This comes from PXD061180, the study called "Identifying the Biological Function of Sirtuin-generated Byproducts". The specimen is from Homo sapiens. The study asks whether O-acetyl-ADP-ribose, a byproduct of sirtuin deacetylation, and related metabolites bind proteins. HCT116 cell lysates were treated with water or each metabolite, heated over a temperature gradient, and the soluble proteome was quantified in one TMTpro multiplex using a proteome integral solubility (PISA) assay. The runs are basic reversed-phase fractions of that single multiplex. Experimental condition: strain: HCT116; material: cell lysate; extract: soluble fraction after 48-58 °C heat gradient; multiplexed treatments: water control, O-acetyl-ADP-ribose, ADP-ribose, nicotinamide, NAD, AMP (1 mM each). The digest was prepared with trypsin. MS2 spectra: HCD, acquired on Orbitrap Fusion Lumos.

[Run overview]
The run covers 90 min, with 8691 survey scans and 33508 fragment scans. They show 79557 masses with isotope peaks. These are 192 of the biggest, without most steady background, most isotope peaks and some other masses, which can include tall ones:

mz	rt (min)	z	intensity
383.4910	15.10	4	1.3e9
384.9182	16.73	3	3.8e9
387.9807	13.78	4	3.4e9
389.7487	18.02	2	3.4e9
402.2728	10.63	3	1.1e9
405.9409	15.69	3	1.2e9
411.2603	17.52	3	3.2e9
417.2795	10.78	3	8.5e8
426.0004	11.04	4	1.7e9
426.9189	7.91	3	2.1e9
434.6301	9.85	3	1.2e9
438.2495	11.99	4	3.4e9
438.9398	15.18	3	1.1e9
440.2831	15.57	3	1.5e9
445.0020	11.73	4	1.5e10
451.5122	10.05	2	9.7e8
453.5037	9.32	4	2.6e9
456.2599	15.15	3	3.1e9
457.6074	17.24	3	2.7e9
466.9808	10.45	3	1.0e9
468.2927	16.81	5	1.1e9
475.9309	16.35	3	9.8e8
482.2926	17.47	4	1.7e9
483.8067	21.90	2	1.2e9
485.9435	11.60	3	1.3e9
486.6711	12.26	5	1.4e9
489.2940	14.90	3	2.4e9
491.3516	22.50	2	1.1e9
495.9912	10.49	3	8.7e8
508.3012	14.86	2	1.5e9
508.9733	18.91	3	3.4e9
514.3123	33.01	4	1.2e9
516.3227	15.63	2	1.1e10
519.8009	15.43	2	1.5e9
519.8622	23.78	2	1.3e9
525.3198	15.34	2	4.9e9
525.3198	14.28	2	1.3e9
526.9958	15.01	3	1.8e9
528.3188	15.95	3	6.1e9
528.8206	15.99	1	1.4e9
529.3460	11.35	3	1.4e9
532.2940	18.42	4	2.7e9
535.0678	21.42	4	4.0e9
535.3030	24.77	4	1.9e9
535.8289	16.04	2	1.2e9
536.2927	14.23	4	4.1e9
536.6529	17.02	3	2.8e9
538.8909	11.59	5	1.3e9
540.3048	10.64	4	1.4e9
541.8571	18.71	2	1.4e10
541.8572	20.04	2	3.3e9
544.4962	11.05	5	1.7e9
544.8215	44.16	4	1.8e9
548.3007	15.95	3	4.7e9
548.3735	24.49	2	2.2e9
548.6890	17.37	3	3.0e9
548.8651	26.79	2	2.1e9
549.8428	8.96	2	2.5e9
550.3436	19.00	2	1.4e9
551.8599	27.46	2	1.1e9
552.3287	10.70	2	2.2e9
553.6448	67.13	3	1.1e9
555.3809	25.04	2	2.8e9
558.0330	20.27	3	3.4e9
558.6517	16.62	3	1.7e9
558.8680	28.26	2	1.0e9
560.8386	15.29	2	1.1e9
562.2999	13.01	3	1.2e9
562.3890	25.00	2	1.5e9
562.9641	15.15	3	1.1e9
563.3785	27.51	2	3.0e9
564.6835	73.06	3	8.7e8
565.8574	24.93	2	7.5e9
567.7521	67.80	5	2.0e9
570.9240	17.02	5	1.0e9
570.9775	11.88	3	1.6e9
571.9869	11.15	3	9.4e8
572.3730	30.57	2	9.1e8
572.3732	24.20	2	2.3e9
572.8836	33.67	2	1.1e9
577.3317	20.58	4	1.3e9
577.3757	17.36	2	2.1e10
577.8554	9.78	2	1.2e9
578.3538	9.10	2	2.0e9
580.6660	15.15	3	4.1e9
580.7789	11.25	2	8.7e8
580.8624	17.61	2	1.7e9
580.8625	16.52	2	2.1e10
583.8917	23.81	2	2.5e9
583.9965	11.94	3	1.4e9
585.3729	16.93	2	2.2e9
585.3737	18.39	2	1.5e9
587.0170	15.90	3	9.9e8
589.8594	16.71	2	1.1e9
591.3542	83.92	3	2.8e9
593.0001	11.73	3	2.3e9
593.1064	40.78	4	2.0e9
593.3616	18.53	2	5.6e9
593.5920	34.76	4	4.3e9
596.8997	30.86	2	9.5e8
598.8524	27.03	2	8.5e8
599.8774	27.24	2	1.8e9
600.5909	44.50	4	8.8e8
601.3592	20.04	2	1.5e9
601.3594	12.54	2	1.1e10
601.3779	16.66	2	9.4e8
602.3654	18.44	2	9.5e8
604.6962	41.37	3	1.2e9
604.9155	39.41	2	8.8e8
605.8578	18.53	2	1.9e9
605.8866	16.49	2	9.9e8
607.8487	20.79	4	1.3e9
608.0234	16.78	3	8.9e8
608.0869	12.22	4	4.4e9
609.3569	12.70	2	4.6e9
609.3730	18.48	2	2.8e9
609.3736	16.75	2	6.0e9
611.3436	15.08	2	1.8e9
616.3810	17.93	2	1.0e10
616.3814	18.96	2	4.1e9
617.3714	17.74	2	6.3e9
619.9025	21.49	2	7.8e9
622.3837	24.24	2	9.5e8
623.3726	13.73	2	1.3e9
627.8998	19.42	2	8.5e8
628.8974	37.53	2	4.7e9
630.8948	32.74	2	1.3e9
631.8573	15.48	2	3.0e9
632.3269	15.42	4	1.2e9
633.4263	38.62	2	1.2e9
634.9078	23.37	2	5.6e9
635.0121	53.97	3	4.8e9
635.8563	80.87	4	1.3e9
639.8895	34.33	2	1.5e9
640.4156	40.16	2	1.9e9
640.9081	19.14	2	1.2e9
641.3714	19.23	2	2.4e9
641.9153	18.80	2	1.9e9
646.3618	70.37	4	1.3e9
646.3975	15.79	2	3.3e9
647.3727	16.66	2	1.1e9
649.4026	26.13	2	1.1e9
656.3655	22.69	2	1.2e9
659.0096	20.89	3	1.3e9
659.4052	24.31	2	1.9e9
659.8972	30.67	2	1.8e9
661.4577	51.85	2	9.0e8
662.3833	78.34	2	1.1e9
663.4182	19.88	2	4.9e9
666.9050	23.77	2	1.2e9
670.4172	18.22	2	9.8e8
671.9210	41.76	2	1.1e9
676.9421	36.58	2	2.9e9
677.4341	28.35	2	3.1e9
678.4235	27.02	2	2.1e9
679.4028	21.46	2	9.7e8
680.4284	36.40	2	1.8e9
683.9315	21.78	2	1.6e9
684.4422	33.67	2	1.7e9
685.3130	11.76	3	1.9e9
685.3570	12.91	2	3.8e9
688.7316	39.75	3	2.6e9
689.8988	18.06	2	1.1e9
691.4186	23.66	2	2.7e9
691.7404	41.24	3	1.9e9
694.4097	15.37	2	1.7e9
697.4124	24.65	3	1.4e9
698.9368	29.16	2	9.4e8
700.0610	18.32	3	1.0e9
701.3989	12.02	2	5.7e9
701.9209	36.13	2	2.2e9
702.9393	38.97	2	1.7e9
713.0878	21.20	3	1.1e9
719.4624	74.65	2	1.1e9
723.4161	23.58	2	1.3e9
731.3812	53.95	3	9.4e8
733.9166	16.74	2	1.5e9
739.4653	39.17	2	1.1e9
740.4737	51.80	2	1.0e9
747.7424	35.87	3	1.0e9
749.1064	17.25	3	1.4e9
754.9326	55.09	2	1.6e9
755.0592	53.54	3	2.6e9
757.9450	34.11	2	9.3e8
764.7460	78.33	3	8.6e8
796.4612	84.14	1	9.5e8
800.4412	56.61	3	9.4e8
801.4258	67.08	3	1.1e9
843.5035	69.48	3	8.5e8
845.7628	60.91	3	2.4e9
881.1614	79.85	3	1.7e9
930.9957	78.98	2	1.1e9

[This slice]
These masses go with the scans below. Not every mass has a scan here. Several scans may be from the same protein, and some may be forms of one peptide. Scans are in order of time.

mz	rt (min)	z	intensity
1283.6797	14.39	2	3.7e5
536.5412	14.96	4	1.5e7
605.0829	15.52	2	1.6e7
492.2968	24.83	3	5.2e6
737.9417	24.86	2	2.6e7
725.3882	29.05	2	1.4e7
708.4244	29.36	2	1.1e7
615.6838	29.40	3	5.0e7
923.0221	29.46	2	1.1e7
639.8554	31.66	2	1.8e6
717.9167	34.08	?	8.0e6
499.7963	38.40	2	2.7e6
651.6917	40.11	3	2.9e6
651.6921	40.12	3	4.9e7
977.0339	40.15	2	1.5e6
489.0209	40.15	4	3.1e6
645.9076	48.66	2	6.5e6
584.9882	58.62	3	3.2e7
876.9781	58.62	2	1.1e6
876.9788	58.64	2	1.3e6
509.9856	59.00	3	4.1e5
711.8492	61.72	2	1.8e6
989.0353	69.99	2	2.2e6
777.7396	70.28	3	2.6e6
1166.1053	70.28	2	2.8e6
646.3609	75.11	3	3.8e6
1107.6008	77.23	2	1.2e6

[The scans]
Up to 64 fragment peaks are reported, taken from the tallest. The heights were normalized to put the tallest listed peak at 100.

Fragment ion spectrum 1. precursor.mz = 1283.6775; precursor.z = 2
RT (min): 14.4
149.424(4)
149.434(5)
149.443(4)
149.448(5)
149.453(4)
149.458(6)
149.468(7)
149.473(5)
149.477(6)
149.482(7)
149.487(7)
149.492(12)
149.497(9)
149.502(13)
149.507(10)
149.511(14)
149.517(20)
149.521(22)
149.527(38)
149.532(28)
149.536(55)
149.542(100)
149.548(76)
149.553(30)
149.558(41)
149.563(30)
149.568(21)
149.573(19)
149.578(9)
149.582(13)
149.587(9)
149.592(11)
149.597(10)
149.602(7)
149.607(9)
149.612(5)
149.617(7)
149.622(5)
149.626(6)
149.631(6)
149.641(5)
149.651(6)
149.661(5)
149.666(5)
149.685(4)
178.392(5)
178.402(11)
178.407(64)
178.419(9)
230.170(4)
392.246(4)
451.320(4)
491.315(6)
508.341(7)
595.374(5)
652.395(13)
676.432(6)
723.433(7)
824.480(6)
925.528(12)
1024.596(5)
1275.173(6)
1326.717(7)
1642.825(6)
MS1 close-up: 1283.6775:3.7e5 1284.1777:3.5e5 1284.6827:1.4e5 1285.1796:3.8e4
Call: [TMTpro]-SVSSQSSSSVSSQVTTAGSGK[TMTpro]
ID confidence: very likely
Source protein: CDKN2A-interacting protein (CDKN2AIP, Q9NXV6)
Peak identities: b1 at 392.246; y1 at 451.320; b2 at 491.315; y2 at 508.341; y3 at 595.374; y4 at 652.395; y5 at 723.433; y6 at 824.480; y7 at 925.528; y8 at 1024.596; p-NH3²⁺ at 1275.173; y11 at 1326.717

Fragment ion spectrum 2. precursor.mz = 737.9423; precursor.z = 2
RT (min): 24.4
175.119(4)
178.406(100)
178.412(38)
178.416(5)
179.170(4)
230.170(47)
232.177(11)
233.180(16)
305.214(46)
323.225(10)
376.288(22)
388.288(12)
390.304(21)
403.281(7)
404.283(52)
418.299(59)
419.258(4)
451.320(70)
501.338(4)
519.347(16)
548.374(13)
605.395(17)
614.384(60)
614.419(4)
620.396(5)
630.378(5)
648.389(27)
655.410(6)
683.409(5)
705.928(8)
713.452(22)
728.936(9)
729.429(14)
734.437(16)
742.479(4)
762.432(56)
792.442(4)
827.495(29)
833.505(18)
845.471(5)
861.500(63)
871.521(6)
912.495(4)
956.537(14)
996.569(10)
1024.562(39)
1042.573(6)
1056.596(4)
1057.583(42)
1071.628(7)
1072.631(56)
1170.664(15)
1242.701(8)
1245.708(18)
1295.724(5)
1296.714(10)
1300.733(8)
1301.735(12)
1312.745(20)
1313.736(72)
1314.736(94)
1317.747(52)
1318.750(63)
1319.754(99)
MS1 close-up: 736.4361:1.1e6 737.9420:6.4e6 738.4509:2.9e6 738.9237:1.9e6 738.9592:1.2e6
Call: [TMTpro]-LTENVYK[TMTpro]
ID confidence: near certain
Source protein: BAR/IMD domain-containing adapter protein 2 (BAIAP2, Q9UQB8)
Peak identities: whole tag at 305.214; a1 at 390.304; b1 at 418.299; y1 at 451.320; b2-H2O at 501.338; b2 at 519.347; y2 at 614.384; a3 at 620.396; b3-H2O at 630.378; b3 at 648.389; y3 at 713.452; p-H2O²⁺ at 728.936; p-NH3²⁺ at 729.429; a4 at 734.437; b4 at 762.432; y4 at 827.495; a5 at 833.505; b5 at 861.500; y5 at 956.537; a6 at 996.569; b6 at 1024.562; y6 at 1057.583

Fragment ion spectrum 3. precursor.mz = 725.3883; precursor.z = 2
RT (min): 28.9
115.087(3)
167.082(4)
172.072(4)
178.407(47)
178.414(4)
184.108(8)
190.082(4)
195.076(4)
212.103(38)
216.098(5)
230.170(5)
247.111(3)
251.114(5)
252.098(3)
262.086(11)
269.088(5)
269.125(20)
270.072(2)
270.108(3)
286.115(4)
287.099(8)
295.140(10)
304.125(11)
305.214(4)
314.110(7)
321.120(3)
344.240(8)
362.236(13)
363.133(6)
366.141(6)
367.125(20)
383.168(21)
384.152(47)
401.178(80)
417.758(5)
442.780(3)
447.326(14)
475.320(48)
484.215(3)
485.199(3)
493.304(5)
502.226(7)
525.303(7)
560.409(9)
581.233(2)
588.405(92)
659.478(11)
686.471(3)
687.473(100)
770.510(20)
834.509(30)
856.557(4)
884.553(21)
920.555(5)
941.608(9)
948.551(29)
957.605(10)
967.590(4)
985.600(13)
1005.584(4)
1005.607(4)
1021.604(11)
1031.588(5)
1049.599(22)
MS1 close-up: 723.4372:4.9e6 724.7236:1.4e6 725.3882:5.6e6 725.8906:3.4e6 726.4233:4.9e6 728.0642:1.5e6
Call: [TMTpro]-GILVM[Oxidation]NTPNGN
ID confidence: near certain
Source protein: D-3-phosphoglycerate dehydrogenase (PHGDH, O43175)
Peak identities: y2-H2O at 172.072; internal PN-CO at 184.108; y2 at 190.082; internal PN at 212.103; internal NT at 216.098; internal VM[Oxidation] at 247.111; internal M[Oxidation]N at 262.086; internal PNG at 269.125; y3-H2O at 286.115; y3-NH3 at 287.099; y3 at 304.125; whole tag at 305.214; b1 at 362.236; internal M[Oxidation]NT at 363.133; y4-H2O at 383.168; y4-NH3 at 384.152; y4 at 401.178; a2 at 447.326; b2 at 475.320; y5-H2O at 484.215; y5-NH3 at 485.199; y5 at 502.226; a3 at 560.409; b3 at 588.405; a4 at 659.478; b4 at 687.473; b5-CH4SO at 770.510; b5 at 834.509; b6-CH4SO at 884.553; a6 at 920.555; b6 at 948.551; b7-CH4SO at 985.600; a7 at 1021.604; b7-H2O at 1031.588; b7 at 1049.599

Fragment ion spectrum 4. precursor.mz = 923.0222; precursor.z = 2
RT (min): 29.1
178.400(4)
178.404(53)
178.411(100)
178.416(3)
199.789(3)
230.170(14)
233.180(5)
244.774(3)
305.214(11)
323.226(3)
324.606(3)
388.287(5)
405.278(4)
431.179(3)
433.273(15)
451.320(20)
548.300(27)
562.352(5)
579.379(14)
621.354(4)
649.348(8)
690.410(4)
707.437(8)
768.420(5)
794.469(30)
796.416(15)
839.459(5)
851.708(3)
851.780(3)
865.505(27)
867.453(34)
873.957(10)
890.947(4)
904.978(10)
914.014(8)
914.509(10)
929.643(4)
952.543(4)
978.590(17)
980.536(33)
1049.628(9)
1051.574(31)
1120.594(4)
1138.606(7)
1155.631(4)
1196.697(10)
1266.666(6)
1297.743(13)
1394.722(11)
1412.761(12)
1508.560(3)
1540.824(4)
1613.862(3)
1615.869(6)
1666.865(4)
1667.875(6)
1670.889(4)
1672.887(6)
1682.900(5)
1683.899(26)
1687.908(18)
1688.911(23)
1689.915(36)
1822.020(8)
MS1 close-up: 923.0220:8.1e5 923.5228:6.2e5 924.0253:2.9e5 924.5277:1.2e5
Call: [TMTpro]-QDTFALASQQK[TMTpro]
ID confidence: near certain
Source protein: 3-ketoacyl-CoA thiolase, peroxisomal (ACAA1, P09110)
Peak identities: whole tag at 305.214; a1 at 405.278; b1 at 433.273; y1 at 451.320; b2 at 548.300; y2-NH3 at 562.352; y2 at 579.379; a3 at 621.354; b3 at 649.348; y3-NH3 at 690.410; y3 at 707.437; a4 at 768.420; y4 at 794.469; b4 at 796.416; a5 at 839.459; y5 at 865.505; b5 at 867.453; p-H2O²⁺ at 914.014; p-NH3²⁺ at 914.509; a6 at 952.543; y6 at 978.590; b6 at 980.536; y7 at 1049.628; b7 at 1051.574; b8-H2O at 1120.594; b8 at 1138.606; y8 at 1196.697; b9 at 1266.666; y9 at 1297.743; b10 at 1394.722; y10 at 1412.761

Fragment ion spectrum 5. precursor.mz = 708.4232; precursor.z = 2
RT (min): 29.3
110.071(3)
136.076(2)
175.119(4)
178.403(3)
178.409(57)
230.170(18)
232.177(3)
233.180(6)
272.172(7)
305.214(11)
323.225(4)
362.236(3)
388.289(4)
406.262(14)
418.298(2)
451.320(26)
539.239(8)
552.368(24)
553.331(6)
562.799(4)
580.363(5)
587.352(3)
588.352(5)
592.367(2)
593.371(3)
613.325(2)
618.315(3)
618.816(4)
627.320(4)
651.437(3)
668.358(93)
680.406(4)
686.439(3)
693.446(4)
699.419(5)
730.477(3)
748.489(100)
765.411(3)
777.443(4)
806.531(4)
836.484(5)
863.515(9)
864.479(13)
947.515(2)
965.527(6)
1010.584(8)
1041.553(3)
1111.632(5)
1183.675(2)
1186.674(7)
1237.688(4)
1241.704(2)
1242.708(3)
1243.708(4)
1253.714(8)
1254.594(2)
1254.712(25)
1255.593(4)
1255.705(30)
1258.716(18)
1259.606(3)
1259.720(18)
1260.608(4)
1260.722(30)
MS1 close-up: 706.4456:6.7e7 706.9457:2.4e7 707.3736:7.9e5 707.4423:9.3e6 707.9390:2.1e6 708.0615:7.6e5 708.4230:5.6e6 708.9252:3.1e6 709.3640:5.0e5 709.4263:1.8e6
Call: [TMTpro]-TFDPVTK[TMTpro]
ID confidence: near certain
Source protein: AP-3 complex subunit mu-1 (AP3M1, Q9Y2T2) (or a close relative)
Peak identities: whole tag at 305.214; b1 at 406.262; y1 at 451.320; y2 at 552.368; b2 at 553.331; y3 at 651.437; b3 at 668.358; p-H2O²⁺ at 699.419; y4-H2O at 730.477; y4 at 748.489; b4 at 765.411; a5 at 836.484; y5 at 863.515; b5 at 864.479; b6-H2O at 947.515; b6 at 965.527; y6 at 1010.584

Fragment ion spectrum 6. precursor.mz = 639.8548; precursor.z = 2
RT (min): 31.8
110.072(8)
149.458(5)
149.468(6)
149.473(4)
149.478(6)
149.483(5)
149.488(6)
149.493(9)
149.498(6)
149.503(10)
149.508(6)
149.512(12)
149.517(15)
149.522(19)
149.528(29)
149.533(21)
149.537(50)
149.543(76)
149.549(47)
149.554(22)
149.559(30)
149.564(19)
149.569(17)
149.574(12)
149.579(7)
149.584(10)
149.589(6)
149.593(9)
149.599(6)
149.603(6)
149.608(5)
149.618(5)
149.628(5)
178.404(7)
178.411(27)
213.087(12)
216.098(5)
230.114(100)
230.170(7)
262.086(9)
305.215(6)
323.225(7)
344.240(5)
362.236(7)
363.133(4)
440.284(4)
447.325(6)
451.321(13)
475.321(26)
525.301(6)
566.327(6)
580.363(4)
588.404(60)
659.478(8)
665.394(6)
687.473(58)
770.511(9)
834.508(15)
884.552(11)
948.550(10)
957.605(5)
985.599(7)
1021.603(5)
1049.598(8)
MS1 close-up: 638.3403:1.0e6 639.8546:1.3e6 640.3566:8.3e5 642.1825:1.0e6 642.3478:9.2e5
Compared with scan 3, the neutral mass is about 171.07 Da lighter. Shared peaks include that scan's b1, b2, b3, b4, b5, b6 and b7. Shifted by that mass: that scan's y4 to 230.114 (y2 here).
Call: [TMTpro]-GILVM[Oxidation]NTPN
ID confidence: near certain
Source protein: D-3-phosphoglycerate dehydrogenase (PHGDH, O43175)
Peak identities: y2-NH3 at 213.087; y2 at 230.114; whole tag at 305.215; b1 at 362.236; internal M[Oxidation]NT at 363.133; a2 at 447.325; b2 at 475.321; b3 at 588.404; a4 at 659.478; b4 at 687.473; b5-CH4SO at 770.511; b5 at 834.508; b6-CH4SO at 884.552; b6 at 948.550; b7-CH4SO at 985.599; a7 at 1021.603; b7 at 1049.598

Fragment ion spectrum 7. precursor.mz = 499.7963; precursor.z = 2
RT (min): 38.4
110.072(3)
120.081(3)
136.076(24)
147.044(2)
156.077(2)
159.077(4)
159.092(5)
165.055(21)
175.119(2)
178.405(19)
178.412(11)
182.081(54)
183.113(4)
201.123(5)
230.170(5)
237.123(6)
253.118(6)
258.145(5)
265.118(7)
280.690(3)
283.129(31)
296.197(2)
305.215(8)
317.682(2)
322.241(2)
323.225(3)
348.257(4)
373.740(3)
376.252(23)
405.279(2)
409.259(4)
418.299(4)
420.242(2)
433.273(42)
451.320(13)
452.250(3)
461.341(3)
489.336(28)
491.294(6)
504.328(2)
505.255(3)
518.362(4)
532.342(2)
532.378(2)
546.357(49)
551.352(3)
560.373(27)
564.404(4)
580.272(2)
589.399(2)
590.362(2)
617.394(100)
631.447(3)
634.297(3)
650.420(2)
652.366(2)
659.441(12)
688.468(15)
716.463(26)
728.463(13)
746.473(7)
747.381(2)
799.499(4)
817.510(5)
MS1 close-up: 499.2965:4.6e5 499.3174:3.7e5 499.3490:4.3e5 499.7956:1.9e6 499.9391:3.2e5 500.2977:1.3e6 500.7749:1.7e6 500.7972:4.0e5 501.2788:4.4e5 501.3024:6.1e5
Call: [TMTpro]-ALAGVTY
ID confidence: near certain
Source protein: BAR/IMD domain-containing adapter protein 2 (BAIAP2, Q9UQB8)
Peak identities: imm. Y at 136.076; y1 at 182.081; internal VT-H2O at 183.113; internal VT at 201.123; internal GVT at 258.145; y2-H2O at 265.118; y2 at 283.129; whole tag at 305.215; a1 at 348.257; b1 at 376.252; a2 at 461.341; b2 at 489.336; a3 at 532.378; b3 at 560.373; a4 at 589.399; b4 at 617.394; a5 at 688.468; b5 at 716.463; b6-H2O at 799.499; b6 at 817.510

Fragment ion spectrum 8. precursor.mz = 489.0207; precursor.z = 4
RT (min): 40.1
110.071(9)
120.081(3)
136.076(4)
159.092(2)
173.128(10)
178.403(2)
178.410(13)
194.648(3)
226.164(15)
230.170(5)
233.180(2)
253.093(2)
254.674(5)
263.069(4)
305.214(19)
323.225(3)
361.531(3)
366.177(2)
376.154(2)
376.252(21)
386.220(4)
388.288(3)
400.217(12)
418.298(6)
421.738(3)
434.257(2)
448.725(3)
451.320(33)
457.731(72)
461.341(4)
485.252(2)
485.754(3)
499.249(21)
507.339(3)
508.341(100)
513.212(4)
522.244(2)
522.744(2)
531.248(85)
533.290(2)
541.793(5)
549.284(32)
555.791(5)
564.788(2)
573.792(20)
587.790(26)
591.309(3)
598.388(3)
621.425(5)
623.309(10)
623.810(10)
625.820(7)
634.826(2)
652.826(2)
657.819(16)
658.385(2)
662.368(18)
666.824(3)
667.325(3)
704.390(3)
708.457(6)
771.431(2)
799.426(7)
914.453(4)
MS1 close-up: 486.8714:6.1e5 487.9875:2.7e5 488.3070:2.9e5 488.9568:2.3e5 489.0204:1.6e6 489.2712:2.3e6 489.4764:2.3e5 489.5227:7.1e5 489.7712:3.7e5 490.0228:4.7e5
Call: [TMTpro]-EDLHDM[Oxidation]LASLGK[TMTpro]
ID confidence: near certain
Source protein: Myosin regulatory light polypeptide 9 (MYL9, P24844) (or a close relative)
Peak identities: imm. H at 110.071; y1²⁺ at 226.164; internal HD at 253.093; y2²⁺ at 254.674; internal DM[Oxidation] at 263.069; whole tag at 305.214; internal DLH at 366.177; internal DM[Oxidation]L at 376.154; b4²⁺ at 400.217; b1 at 434.257; b5-H2O²⁺ at 448.725; y1 at 451.320; b5²⁺ at 457.731; y2 at 508.341; internal LHDM[Oxidation] at 513.212; b6-H2O²⁺ at 522.244; b6-H2O²⁺ 13C at 522.744; b6²⁺ at 531.248; b2 at 549.284; b7²⁺ at 587.790; y3 at 621.425; b8²⁺ at 623.309; b8²⁺ 13C at 623.810; b9-H2O²⁺ at 657.819; b3 at 662.368; b9²⁺ at 666.824; b9²⁺ 13C at 667.325; y4 at 708.457; a4 at 771.431; b4 at 799.426; b5 at 914.453

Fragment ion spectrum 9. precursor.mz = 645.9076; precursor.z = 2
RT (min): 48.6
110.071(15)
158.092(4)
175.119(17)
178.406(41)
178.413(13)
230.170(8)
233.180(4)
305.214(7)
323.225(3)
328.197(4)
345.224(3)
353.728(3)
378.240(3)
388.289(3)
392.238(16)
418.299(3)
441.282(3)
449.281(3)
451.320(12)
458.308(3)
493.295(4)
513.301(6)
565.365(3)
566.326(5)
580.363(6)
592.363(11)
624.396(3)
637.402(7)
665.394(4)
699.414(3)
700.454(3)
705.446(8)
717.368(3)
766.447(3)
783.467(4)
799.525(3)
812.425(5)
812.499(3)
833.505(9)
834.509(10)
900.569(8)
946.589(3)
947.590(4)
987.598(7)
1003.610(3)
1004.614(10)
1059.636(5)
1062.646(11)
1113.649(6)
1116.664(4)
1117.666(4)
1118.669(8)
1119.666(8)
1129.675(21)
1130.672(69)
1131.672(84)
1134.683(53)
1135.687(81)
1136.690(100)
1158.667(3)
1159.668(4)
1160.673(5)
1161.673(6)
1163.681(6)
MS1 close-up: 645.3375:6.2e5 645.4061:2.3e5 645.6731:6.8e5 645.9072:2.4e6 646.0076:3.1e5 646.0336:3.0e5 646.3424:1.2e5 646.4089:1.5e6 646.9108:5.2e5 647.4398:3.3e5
Call: [TMTpro]-STVLQLGIR
ID confidence: very likely
Source protein: Serine/threonine-protein kinase VRK2 (VRK2, Q86Y07)
Peak identities: y1-NH3 at 158.092; y1 at 175.119; whole tag at 305.214; y3-NH3 at 328.197; y3 at 345.224; y4-NH3 at 441.282; y4 at 458.308; b2 at 493.295; b3 at 592.363; b4 at 705.446; b5 at 833.505; b6 at 946.589; b7 at 1003.610

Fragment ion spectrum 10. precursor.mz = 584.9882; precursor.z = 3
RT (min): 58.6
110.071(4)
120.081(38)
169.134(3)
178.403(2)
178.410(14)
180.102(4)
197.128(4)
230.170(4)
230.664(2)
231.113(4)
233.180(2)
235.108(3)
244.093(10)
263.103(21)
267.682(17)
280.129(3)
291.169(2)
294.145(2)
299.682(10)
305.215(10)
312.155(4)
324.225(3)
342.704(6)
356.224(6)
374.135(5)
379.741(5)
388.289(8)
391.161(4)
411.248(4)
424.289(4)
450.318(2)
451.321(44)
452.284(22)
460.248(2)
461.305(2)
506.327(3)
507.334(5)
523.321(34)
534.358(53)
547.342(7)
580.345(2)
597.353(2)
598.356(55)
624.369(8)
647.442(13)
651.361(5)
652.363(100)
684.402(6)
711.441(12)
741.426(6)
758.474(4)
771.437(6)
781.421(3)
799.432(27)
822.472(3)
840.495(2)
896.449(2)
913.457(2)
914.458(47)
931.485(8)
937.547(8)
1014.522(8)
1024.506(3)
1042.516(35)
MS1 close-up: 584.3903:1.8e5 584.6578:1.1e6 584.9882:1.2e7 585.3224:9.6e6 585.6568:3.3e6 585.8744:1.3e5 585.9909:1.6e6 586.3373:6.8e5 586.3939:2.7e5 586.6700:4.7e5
Call: [TMTpro]-FAEFDQIM[Oxidation]K[TMTpro]
ID confidence: near certain
Source protein: Unconventional myosin-VI (MYO6, Q9UM54)
Peak identities: imm. F at 120.081; internal FD-CO at 235.108; internal DQ at 244.093; internal FD at 263.103; y2-CH4SO²⁺ at 267.682; y2-NH3²⁺ at 291.169; y2²⁺ at 299.682; whole tag at 305.215; y3-CH4SO²⁺ at 324.225; y3²⁺ at 356.224; internal FDQ at 391.161; a1 at 424.289; y1 at 451.321; b1 at 452.284; b2 at 523.321; y2-CH4SO at 534.358; y2-H2O at 580.345; y2 at 598.356; a3 at 624.369; y3-CH4SO at 647.442; b3 at 652.363; y3 at 711.441; a4 at 771.437; b4-H2O at 781.421; b4 at 799.432; y4-NH3 at 822.472; b5-H2O at 896.449; b5 at 914.458; a6 at 1014.522; b6-H2O at 1024.506; b6 at 1042.516

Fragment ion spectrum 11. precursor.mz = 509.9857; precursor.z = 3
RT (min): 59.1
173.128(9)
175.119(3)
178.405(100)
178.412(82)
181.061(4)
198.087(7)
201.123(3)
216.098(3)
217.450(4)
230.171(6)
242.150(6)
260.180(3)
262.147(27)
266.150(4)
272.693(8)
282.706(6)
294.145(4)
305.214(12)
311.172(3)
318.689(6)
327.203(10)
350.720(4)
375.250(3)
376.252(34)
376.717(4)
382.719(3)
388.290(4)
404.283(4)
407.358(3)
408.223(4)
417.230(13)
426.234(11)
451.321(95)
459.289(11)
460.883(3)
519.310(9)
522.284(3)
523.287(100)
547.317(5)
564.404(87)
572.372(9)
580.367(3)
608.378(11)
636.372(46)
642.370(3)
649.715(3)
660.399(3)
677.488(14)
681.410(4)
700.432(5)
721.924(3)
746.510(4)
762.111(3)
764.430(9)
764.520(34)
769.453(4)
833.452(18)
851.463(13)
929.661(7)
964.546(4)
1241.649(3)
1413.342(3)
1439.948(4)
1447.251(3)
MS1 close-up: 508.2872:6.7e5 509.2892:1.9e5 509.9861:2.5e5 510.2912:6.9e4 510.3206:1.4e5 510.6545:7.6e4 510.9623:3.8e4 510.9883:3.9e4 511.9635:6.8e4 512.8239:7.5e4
Call: [TMTpro]-AM[Oxidation]LQSLLK[TMTpro]
ID confidence: near certain
Source protein: Unconventional myosin-VI (MYO6, Q9UM54)
Peak identities: internal SL-CO at 173.128; internal QS-H2O at 198.087; internal SL at 201.123; internal QS at 216.098; internal LQ at 242.150; y2²⁺ at 282.706; whole tag at 305.214; b1 at 376.252; y1 at 451.321; b2-CH4SO at 459.289; b2 at 523.287; y2 at 564.404; b3-CH4SO at 572.372; a3 at 608.378; b3 at 636.372; y3 at 677.488; b4-CH4SO at 700.432; y4-H2O at 746.510; b4 at 764.430; y4 at 764.520; b5-H2O at 833.452; b5 at 851.463; b6 at 964.546

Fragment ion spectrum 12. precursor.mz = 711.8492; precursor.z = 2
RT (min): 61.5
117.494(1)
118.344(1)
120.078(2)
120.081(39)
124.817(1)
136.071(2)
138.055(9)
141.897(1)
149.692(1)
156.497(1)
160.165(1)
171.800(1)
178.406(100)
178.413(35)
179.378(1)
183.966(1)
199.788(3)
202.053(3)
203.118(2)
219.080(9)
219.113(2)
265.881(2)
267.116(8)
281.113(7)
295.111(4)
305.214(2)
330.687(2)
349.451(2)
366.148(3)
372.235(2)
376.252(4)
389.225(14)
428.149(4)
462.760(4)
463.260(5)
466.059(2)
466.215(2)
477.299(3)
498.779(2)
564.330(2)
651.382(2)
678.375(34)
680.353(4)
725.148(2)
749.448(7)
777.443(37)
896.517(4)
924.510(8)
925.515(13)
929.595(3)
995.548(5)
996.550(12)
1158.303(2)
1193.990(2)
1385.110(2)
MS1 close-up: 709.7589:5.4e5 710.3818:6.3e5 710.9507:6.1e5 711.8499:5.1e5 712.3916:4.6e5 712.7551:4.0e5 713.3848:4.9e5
Call: [TMTpro]-ATSNVFAM[Oxidation]FD
ID confidence: near certain
Source protein: Myosin regulatory light polypeptide 9 (MYL9, P24844) (or a close relative)
Peak identities: imm. F at 120.081; y2 at 281.113; whole tag at 305.214; internal FAM[Oxidation] at 366.148; b1 at 376.252; y3 at 428.149; b2 at 477.299; b3 at 564.330; b4 at 678.375; a5 at 749.448; b5 at 777.443; a6 at 896.517; b6 at 924.510; b7 at 995.548

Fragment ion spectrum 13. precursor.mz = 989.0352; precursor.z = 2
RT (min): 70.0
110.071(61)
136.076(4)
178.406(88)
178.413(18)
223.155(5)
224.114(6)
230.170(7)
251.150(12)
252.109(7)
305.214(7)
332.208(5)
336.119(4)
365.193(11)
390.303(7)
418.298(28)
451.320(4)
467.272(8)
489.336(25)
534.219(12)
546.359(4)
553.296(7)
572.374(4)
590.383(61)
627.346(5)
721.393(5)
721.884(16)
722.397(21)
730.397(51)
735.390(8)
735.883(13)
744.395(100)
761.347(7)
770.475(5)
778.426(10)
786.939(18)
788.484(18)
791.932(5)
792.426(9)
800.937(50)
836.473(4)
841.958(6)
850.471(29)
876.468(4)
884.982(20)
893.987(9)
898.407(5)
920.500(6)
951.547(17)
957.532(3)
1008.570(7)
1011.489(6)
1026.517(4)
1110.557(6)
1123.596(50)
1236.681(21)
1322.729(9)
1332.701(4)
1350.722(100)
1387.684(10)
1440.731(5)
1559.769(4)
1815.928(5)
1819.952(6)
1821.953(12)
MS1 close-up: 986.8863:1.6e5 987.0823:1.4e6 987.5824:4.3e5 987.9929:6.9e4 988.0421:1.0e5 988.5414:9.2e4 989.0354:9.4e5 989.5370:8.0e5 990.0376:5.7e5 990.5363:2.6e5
Call: [TMTpro]-LATPTYGDLNHLVSAT
ID confidence: near certain
Source protein: Tubulin beta-3 chain (TUBB3, Q13509)
Peak identities: imm. H at 110.071; imm. Y at 136.076; internal HL-CO at 223.155; internal NH-CO at 224.114; internal HL at 251.150; internal NH at 252.109; whole tag at 305.214; internal YGD at 336.119; internal LNH at 365.193; a1 at 390.303; b1 at 418.298; b2 at 489.336; internal PTYGD at 534.219; b3-H2O at 572.374; b3 at 590.383; y6 at 627.346; b11-H2O²⁺ at 735.390; b11-NH3²⁺ at 735.883; b11²⁺ at 744.395; b5-H2O at 770.475; b5 at 788.484; b12-H2O²⁺ at 791.932; b12-NH3²⁺ at 792.426; b12²⁺ at 800.937; b13-NH3²⁺ at 841.958; b13²⁺ at 850.471; b14-H2O²⁺ at 884.982; b14²⁺ at 893.987; b15-H2O²⁺ at 920.500; b6 at 951.547; b7 at 1008.570; y10 at 1026.517; b8 at 1123.596; b9 at 1236.681; a10 at 1322.729; b10-H2O at 1332.701; b10 at 1350.722; y13 at 1387.684; y15 at 1559.769

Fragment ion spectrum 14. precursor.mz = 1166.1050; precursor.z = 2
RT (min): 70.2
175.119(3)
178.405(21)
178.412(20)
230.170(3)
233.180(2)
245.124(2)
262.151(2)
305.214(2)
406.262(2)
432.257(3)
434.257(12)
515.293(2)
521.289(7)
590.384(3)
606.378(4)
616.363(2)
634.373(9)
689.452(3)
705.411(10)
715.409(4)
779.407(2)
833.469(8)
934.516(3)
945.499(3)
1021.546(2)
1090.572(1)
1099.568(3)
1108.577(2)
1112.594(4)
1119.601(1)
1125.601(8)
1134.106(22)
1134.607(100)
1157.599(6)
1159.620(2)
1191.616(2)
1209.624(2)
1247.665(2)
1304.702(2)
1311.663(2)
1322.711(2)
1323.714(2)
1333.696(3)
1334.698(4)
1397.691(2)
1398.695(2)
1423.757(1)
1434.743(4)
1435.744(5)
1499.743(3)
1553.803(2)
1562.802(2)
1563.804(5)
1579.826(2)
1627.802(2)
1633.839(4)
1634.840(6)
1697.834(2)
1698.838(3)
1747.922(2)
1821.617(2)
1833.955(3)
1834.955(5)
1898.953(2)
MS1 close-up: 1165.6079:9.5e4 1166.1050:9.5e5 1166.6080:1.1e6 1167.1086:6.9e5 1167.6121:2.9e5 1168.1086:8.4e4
Call: [TMTpro]-ESLAQTSSTITESLM[Oxidation]GISR
ID confidence: near certain
Source protein: Vesicle transport protein SEC20 (BNIP1, Q12981)
Peak identities: y1 at 175.119; y2-NH3 at 245.124; y2 at 262.151; whole tag at 305.214; a1 at 406.262; y4 at 432.257; b1 at 434.257; y5-CH4SO at 515.293; b2 at 521.289; a3 at 606.378; b3-H2O at 616.363; b3 at 634.373; b4 at 705.411; y7-CH4SO at 715.409; y7 at 779.407; b5 at 833.469; b6 at 934.516; y9-CH4SO at 945.499; b7 at 1021.546; b8-H2O at 1090.572; b8 at 1108.577; p-CH4SO²⁺ at 1134.106; p-NH3²⁺ at 1157.599; b9-H2O at 1191.616; b9 at 1209.624; b10-H2O at 1304.702; b10 at 1322.711; b10 13C at 1323.714; y13-CH4SO at 1333.696; y13-CH4SO 13C at 1334.698; y13 at 1397.691; y13 13C at 1398.695; b11 at 1423.757; y14-CH4SO at 1434.743; y14-CH4SO 13C at 1435.744; y15-CH4SO at 1562.802; y16-CH4SO at 1633.839; y16-CH4SO 13C at 1634.840; y16 at 1697.834; y16 13C at 1698.838; y18-CH4SO at 1833.955; y18-CH4SO 13C at 1834.955

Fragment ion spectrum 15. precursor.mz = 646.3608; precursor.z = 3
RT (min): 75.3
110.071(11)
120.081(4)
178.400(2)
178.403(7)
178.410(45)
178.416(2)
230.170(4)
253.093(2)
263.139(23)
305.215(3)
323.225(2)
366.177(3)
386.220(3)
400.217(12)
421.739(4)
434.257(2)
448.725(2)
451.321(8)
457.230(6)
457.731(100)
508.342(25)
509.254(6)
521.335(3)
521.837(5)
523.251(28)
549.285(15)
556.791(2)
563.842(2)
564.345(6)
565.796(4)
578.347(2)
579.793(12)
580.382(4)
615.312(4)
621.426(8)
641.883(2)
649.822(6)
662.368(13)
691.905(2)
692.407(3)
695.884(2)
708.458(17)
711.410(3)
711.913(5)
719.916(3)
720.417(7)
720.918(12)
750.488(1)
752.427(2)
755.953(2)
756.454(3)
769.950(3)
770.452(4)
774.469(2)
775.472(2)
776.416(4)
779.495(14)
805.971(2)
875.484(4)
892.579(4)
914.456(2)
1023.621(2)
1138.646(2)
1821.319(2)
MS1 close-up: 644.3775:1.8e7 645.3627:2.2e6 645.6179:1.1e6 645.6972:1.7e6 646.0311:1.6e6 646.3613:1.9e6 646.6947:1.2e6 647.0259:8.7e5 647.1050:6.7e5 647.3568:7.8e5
Relative to scan 8, the neutral mass is about 15.99 Da lighter. Shared peaks include scan 8's b3, b4²⁺, b5, b5²⁺, y1, y2, y3 and y4. Shifted by that mass, divided by the ion's charge: scan 8's b6²⁺ to 523.251, b7²⁺ to 579.793, b8²⁺ to 615.312.
Call: [TMTpro]-EDLHDMLASLGK[TMTpro]
ID confidence: near certain
Source protein: Myosin regulatory light polypeptide 9 (MYL9, P24844) (or a close relative)
Peak identities: imm. H at 110.071; internal HD at 253.093; whole tag at 305.215; internal DLH at 366.177; b4²⁺ at 400.217; b1 at 434.257; b5-H2O²⁺ at 448.725; y1 at 451.321; b5²⁺ at 457.731; y2 at 508.342; b6²⁺ at 523.251; b2 at 549.285; b7²⁺ at 579.793; b8²⁺ at 615.312; y3 at 621.426; b9-H2O²⁺ at 649.822; b3 at 662.368; y4 at 708.458; y5 at 779.495; y6 at 892.579; b5 at 914.456; y7 at 1023.621; y8 at 1138.646

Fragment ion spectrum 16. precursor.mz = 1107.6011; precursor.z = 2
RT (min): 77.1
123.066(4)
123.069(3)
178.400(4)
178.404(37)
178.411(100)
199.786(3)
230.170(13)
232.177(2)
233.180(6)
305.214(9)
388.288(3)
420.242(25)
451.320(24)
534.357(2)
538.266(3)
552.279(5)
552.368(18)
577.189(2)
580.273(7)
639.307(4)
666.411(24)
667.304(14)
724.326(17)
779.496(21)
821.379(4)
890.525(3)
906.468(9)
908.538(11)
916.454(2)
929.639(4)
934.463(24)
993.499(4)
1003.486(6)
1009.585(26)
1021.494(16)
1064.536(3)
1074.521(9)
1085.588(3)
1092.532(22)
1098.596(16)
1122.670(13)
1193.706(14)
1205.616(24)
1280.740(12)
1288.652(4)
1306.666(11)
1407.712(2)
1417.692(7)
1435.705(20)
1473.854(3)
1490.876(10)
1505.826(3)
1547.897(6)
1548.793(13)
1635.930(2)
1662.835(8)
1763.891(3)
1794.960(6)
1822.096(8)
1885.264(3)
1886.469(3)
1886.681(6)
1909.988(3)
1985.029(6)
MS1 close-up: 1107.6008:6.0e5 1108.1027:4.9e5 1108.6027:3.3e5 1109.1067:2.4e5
Call: [TMTpro]-DC[Carbamidomethyl]SGPLSALTELNTK[TMTpro]
ID confidence: near certain
Source protein: Vesicle transport protein SEC20 (BNIP1, Q12981)
Peak identities: whole tag at 305.214; b1 at 420.242; y1 at 451.320; y2-H2O at 534.357; a2 at 552.279; y2 at 552.368; b2 at 580.273; a3 at 639.307; y3 at 666.411; b3 at 667.304; b4 at 724.326; y4 at 779.496; b5 at 821.379; y5-H2O at 890.525; a6 at 906.468; y5 at 908.538; b6-H2O at 916.454; b6 at 934.463; a7 at 993.499; b7-H2O at 1003.486; y6 at 1009.585; b7 at 1021.494; a8 at 1064.536; b8-H2O at 1074.521; b8 at 1092.532; p-H2O²⁺ at 1098.596; y7 at 1122.670; y8 at 1193.706; b9 at 1205.616; y9 at 1280.740; b10-H2O at 1288.652; b10 at 1306.666; a11 at 1407.712; b11-H2O at 1417.692; b11 at 1435.705; y11-NH3 at 1473.854; y11 at 1490.876; y12 at 1547.897; b12 at 1548.793; b13 at 1662.835; b14 at 1763.891; y14 at 1794.960

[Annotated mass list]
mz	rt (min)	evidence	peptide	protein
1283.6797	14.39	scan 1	[TMTpro]-SVSSQSSSSVSSQVTTAGSGK[TMTpro]	CDKN2AIP
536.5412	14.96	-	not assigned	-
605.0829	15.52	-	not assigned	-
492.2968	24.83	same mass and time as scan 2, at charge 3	[TMTpro]-LTENVYK[TMTpro]	BAIAP2
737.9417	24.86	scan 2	[TMTpro]-LTENVYK[TMTpro]	BAIAP2
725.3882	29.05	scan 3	[TMTpro]-GILVM[Oxidation]NTPNGN	PHGDH
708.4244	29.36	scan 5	[TMTpro]-TFDPVTK[TMTpro]	AP3M1 (or a close relative)
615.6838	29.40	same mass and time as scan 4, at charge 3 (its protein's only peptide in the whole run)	[TMTpro]-QDTFALASQQK[TMTpro]	ACAA1 (rests on one peptide)
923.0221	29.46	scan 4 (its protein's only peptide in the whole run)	[TMTpro]-QDTFALASQQK[TMTpro]	ACAA1 (rests on one peptide)
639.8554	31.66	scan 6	[TMTpro]-GILVM[Oxidation]NTPN	PHGDH
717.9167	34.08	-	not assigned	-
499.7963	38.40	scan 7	[TMTpro]-ALAGVTY	BAIAP2
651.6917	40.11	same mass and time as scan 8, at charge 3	[TMTpro]-EDLHDM[Oxidation]LASLGK[TMTpro]	MYL9 (or a close relative)
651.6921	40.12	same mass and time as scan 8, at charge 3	[TMTpro]-EDLHDM[Oxidation]LASLGK[TMTpro]	MYL9 (or a close relative)
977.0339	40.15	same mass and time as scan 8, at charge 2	[TMTpro]-EDLHDM[Oxidation]LASLGK[TMTpro]	MYL9 (or a close relative)
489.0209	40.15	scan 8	[TMTpro]-EDLHDM[Oxidation]LASLGK[TMTpro]	MYL9 (or a close relative)
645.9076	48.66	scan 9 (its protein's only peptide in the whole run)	[TMTpro]-STVLQLGIR	VRK2 (rests on one peptide)
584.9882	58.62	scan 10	[TMTpro]-FAEFDQIM[Oxidation]K[TMTpro]	MYO6
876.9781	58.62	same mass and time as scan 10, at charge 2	[TMTpro]-FAEFDQIM[Oxidation]K[TMTpro]	MYO6
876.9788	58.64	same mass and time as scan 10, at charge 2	[TMTpro]-FAEFDQIM[Oxidation]K[TMTpro]	MYO6
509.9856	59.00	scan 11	[TMTpro]-AM[Oxidation]LQSLLK[TMTpro]	MYO6
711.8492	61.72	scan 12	[TMTpro]-ATSNVFAM[Oxidation]FD	MYL9 (or a close relative)
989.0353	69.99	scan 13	[TMTpro]-LATPTYGDLNHLVSAT	TUBB3
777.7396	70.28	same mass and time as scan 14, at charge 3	[TMTpro]-ESLAQTSSTITESLM[Oxidation]GISR	BNIP1
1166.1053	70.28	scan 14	[TMTpro]-ESLAQTSSTITESLM[Oxidation]GISR	BNIP1
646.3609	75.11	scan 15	[TMTpro]-EDLHDMLASLGK[TMTpro]	MYL9 (or a close relative)
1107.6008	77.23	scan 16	[TMTpro]-DC[Carbamidomethyl]SGPLSALTELNTK[TMTpro]	BNIP1

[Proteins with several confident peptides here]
- Scans 2 and 7: 2 peptides of BAR/IMD domain-containing adapter protein 2 (BAIAP2, Q9UQB8). These scans cover residues 12-18 and 41-47 of its 552 residues.
- Scans 3 and 6: 2 peptides of D-3-phosphoglycerate dehydrogenase (PHGDH, O43175). These scans cover residues 92-102 of its 533 residues.
- Scans 8, 12 and 15: 2 peptides of Myosin regulatory light polypeptide 9 (MYL9, P24844). These scans cover residues 18-27 and 52-63 of its 172 residues. Each could also come from a close relative.
- Scans 10 and 11: 2 peptides of Unconventional myosin-VI (MYO6, Q9UM54). These scans cover residues 763-771 and 1287-1294 of its 1294 residues.
- Scans 14 and 16: 2 peptides of Vesicle transport protein SEC20 (BNIP1, Q12981). These scans cover residues 32-46 and 129-147 of its 228 residues.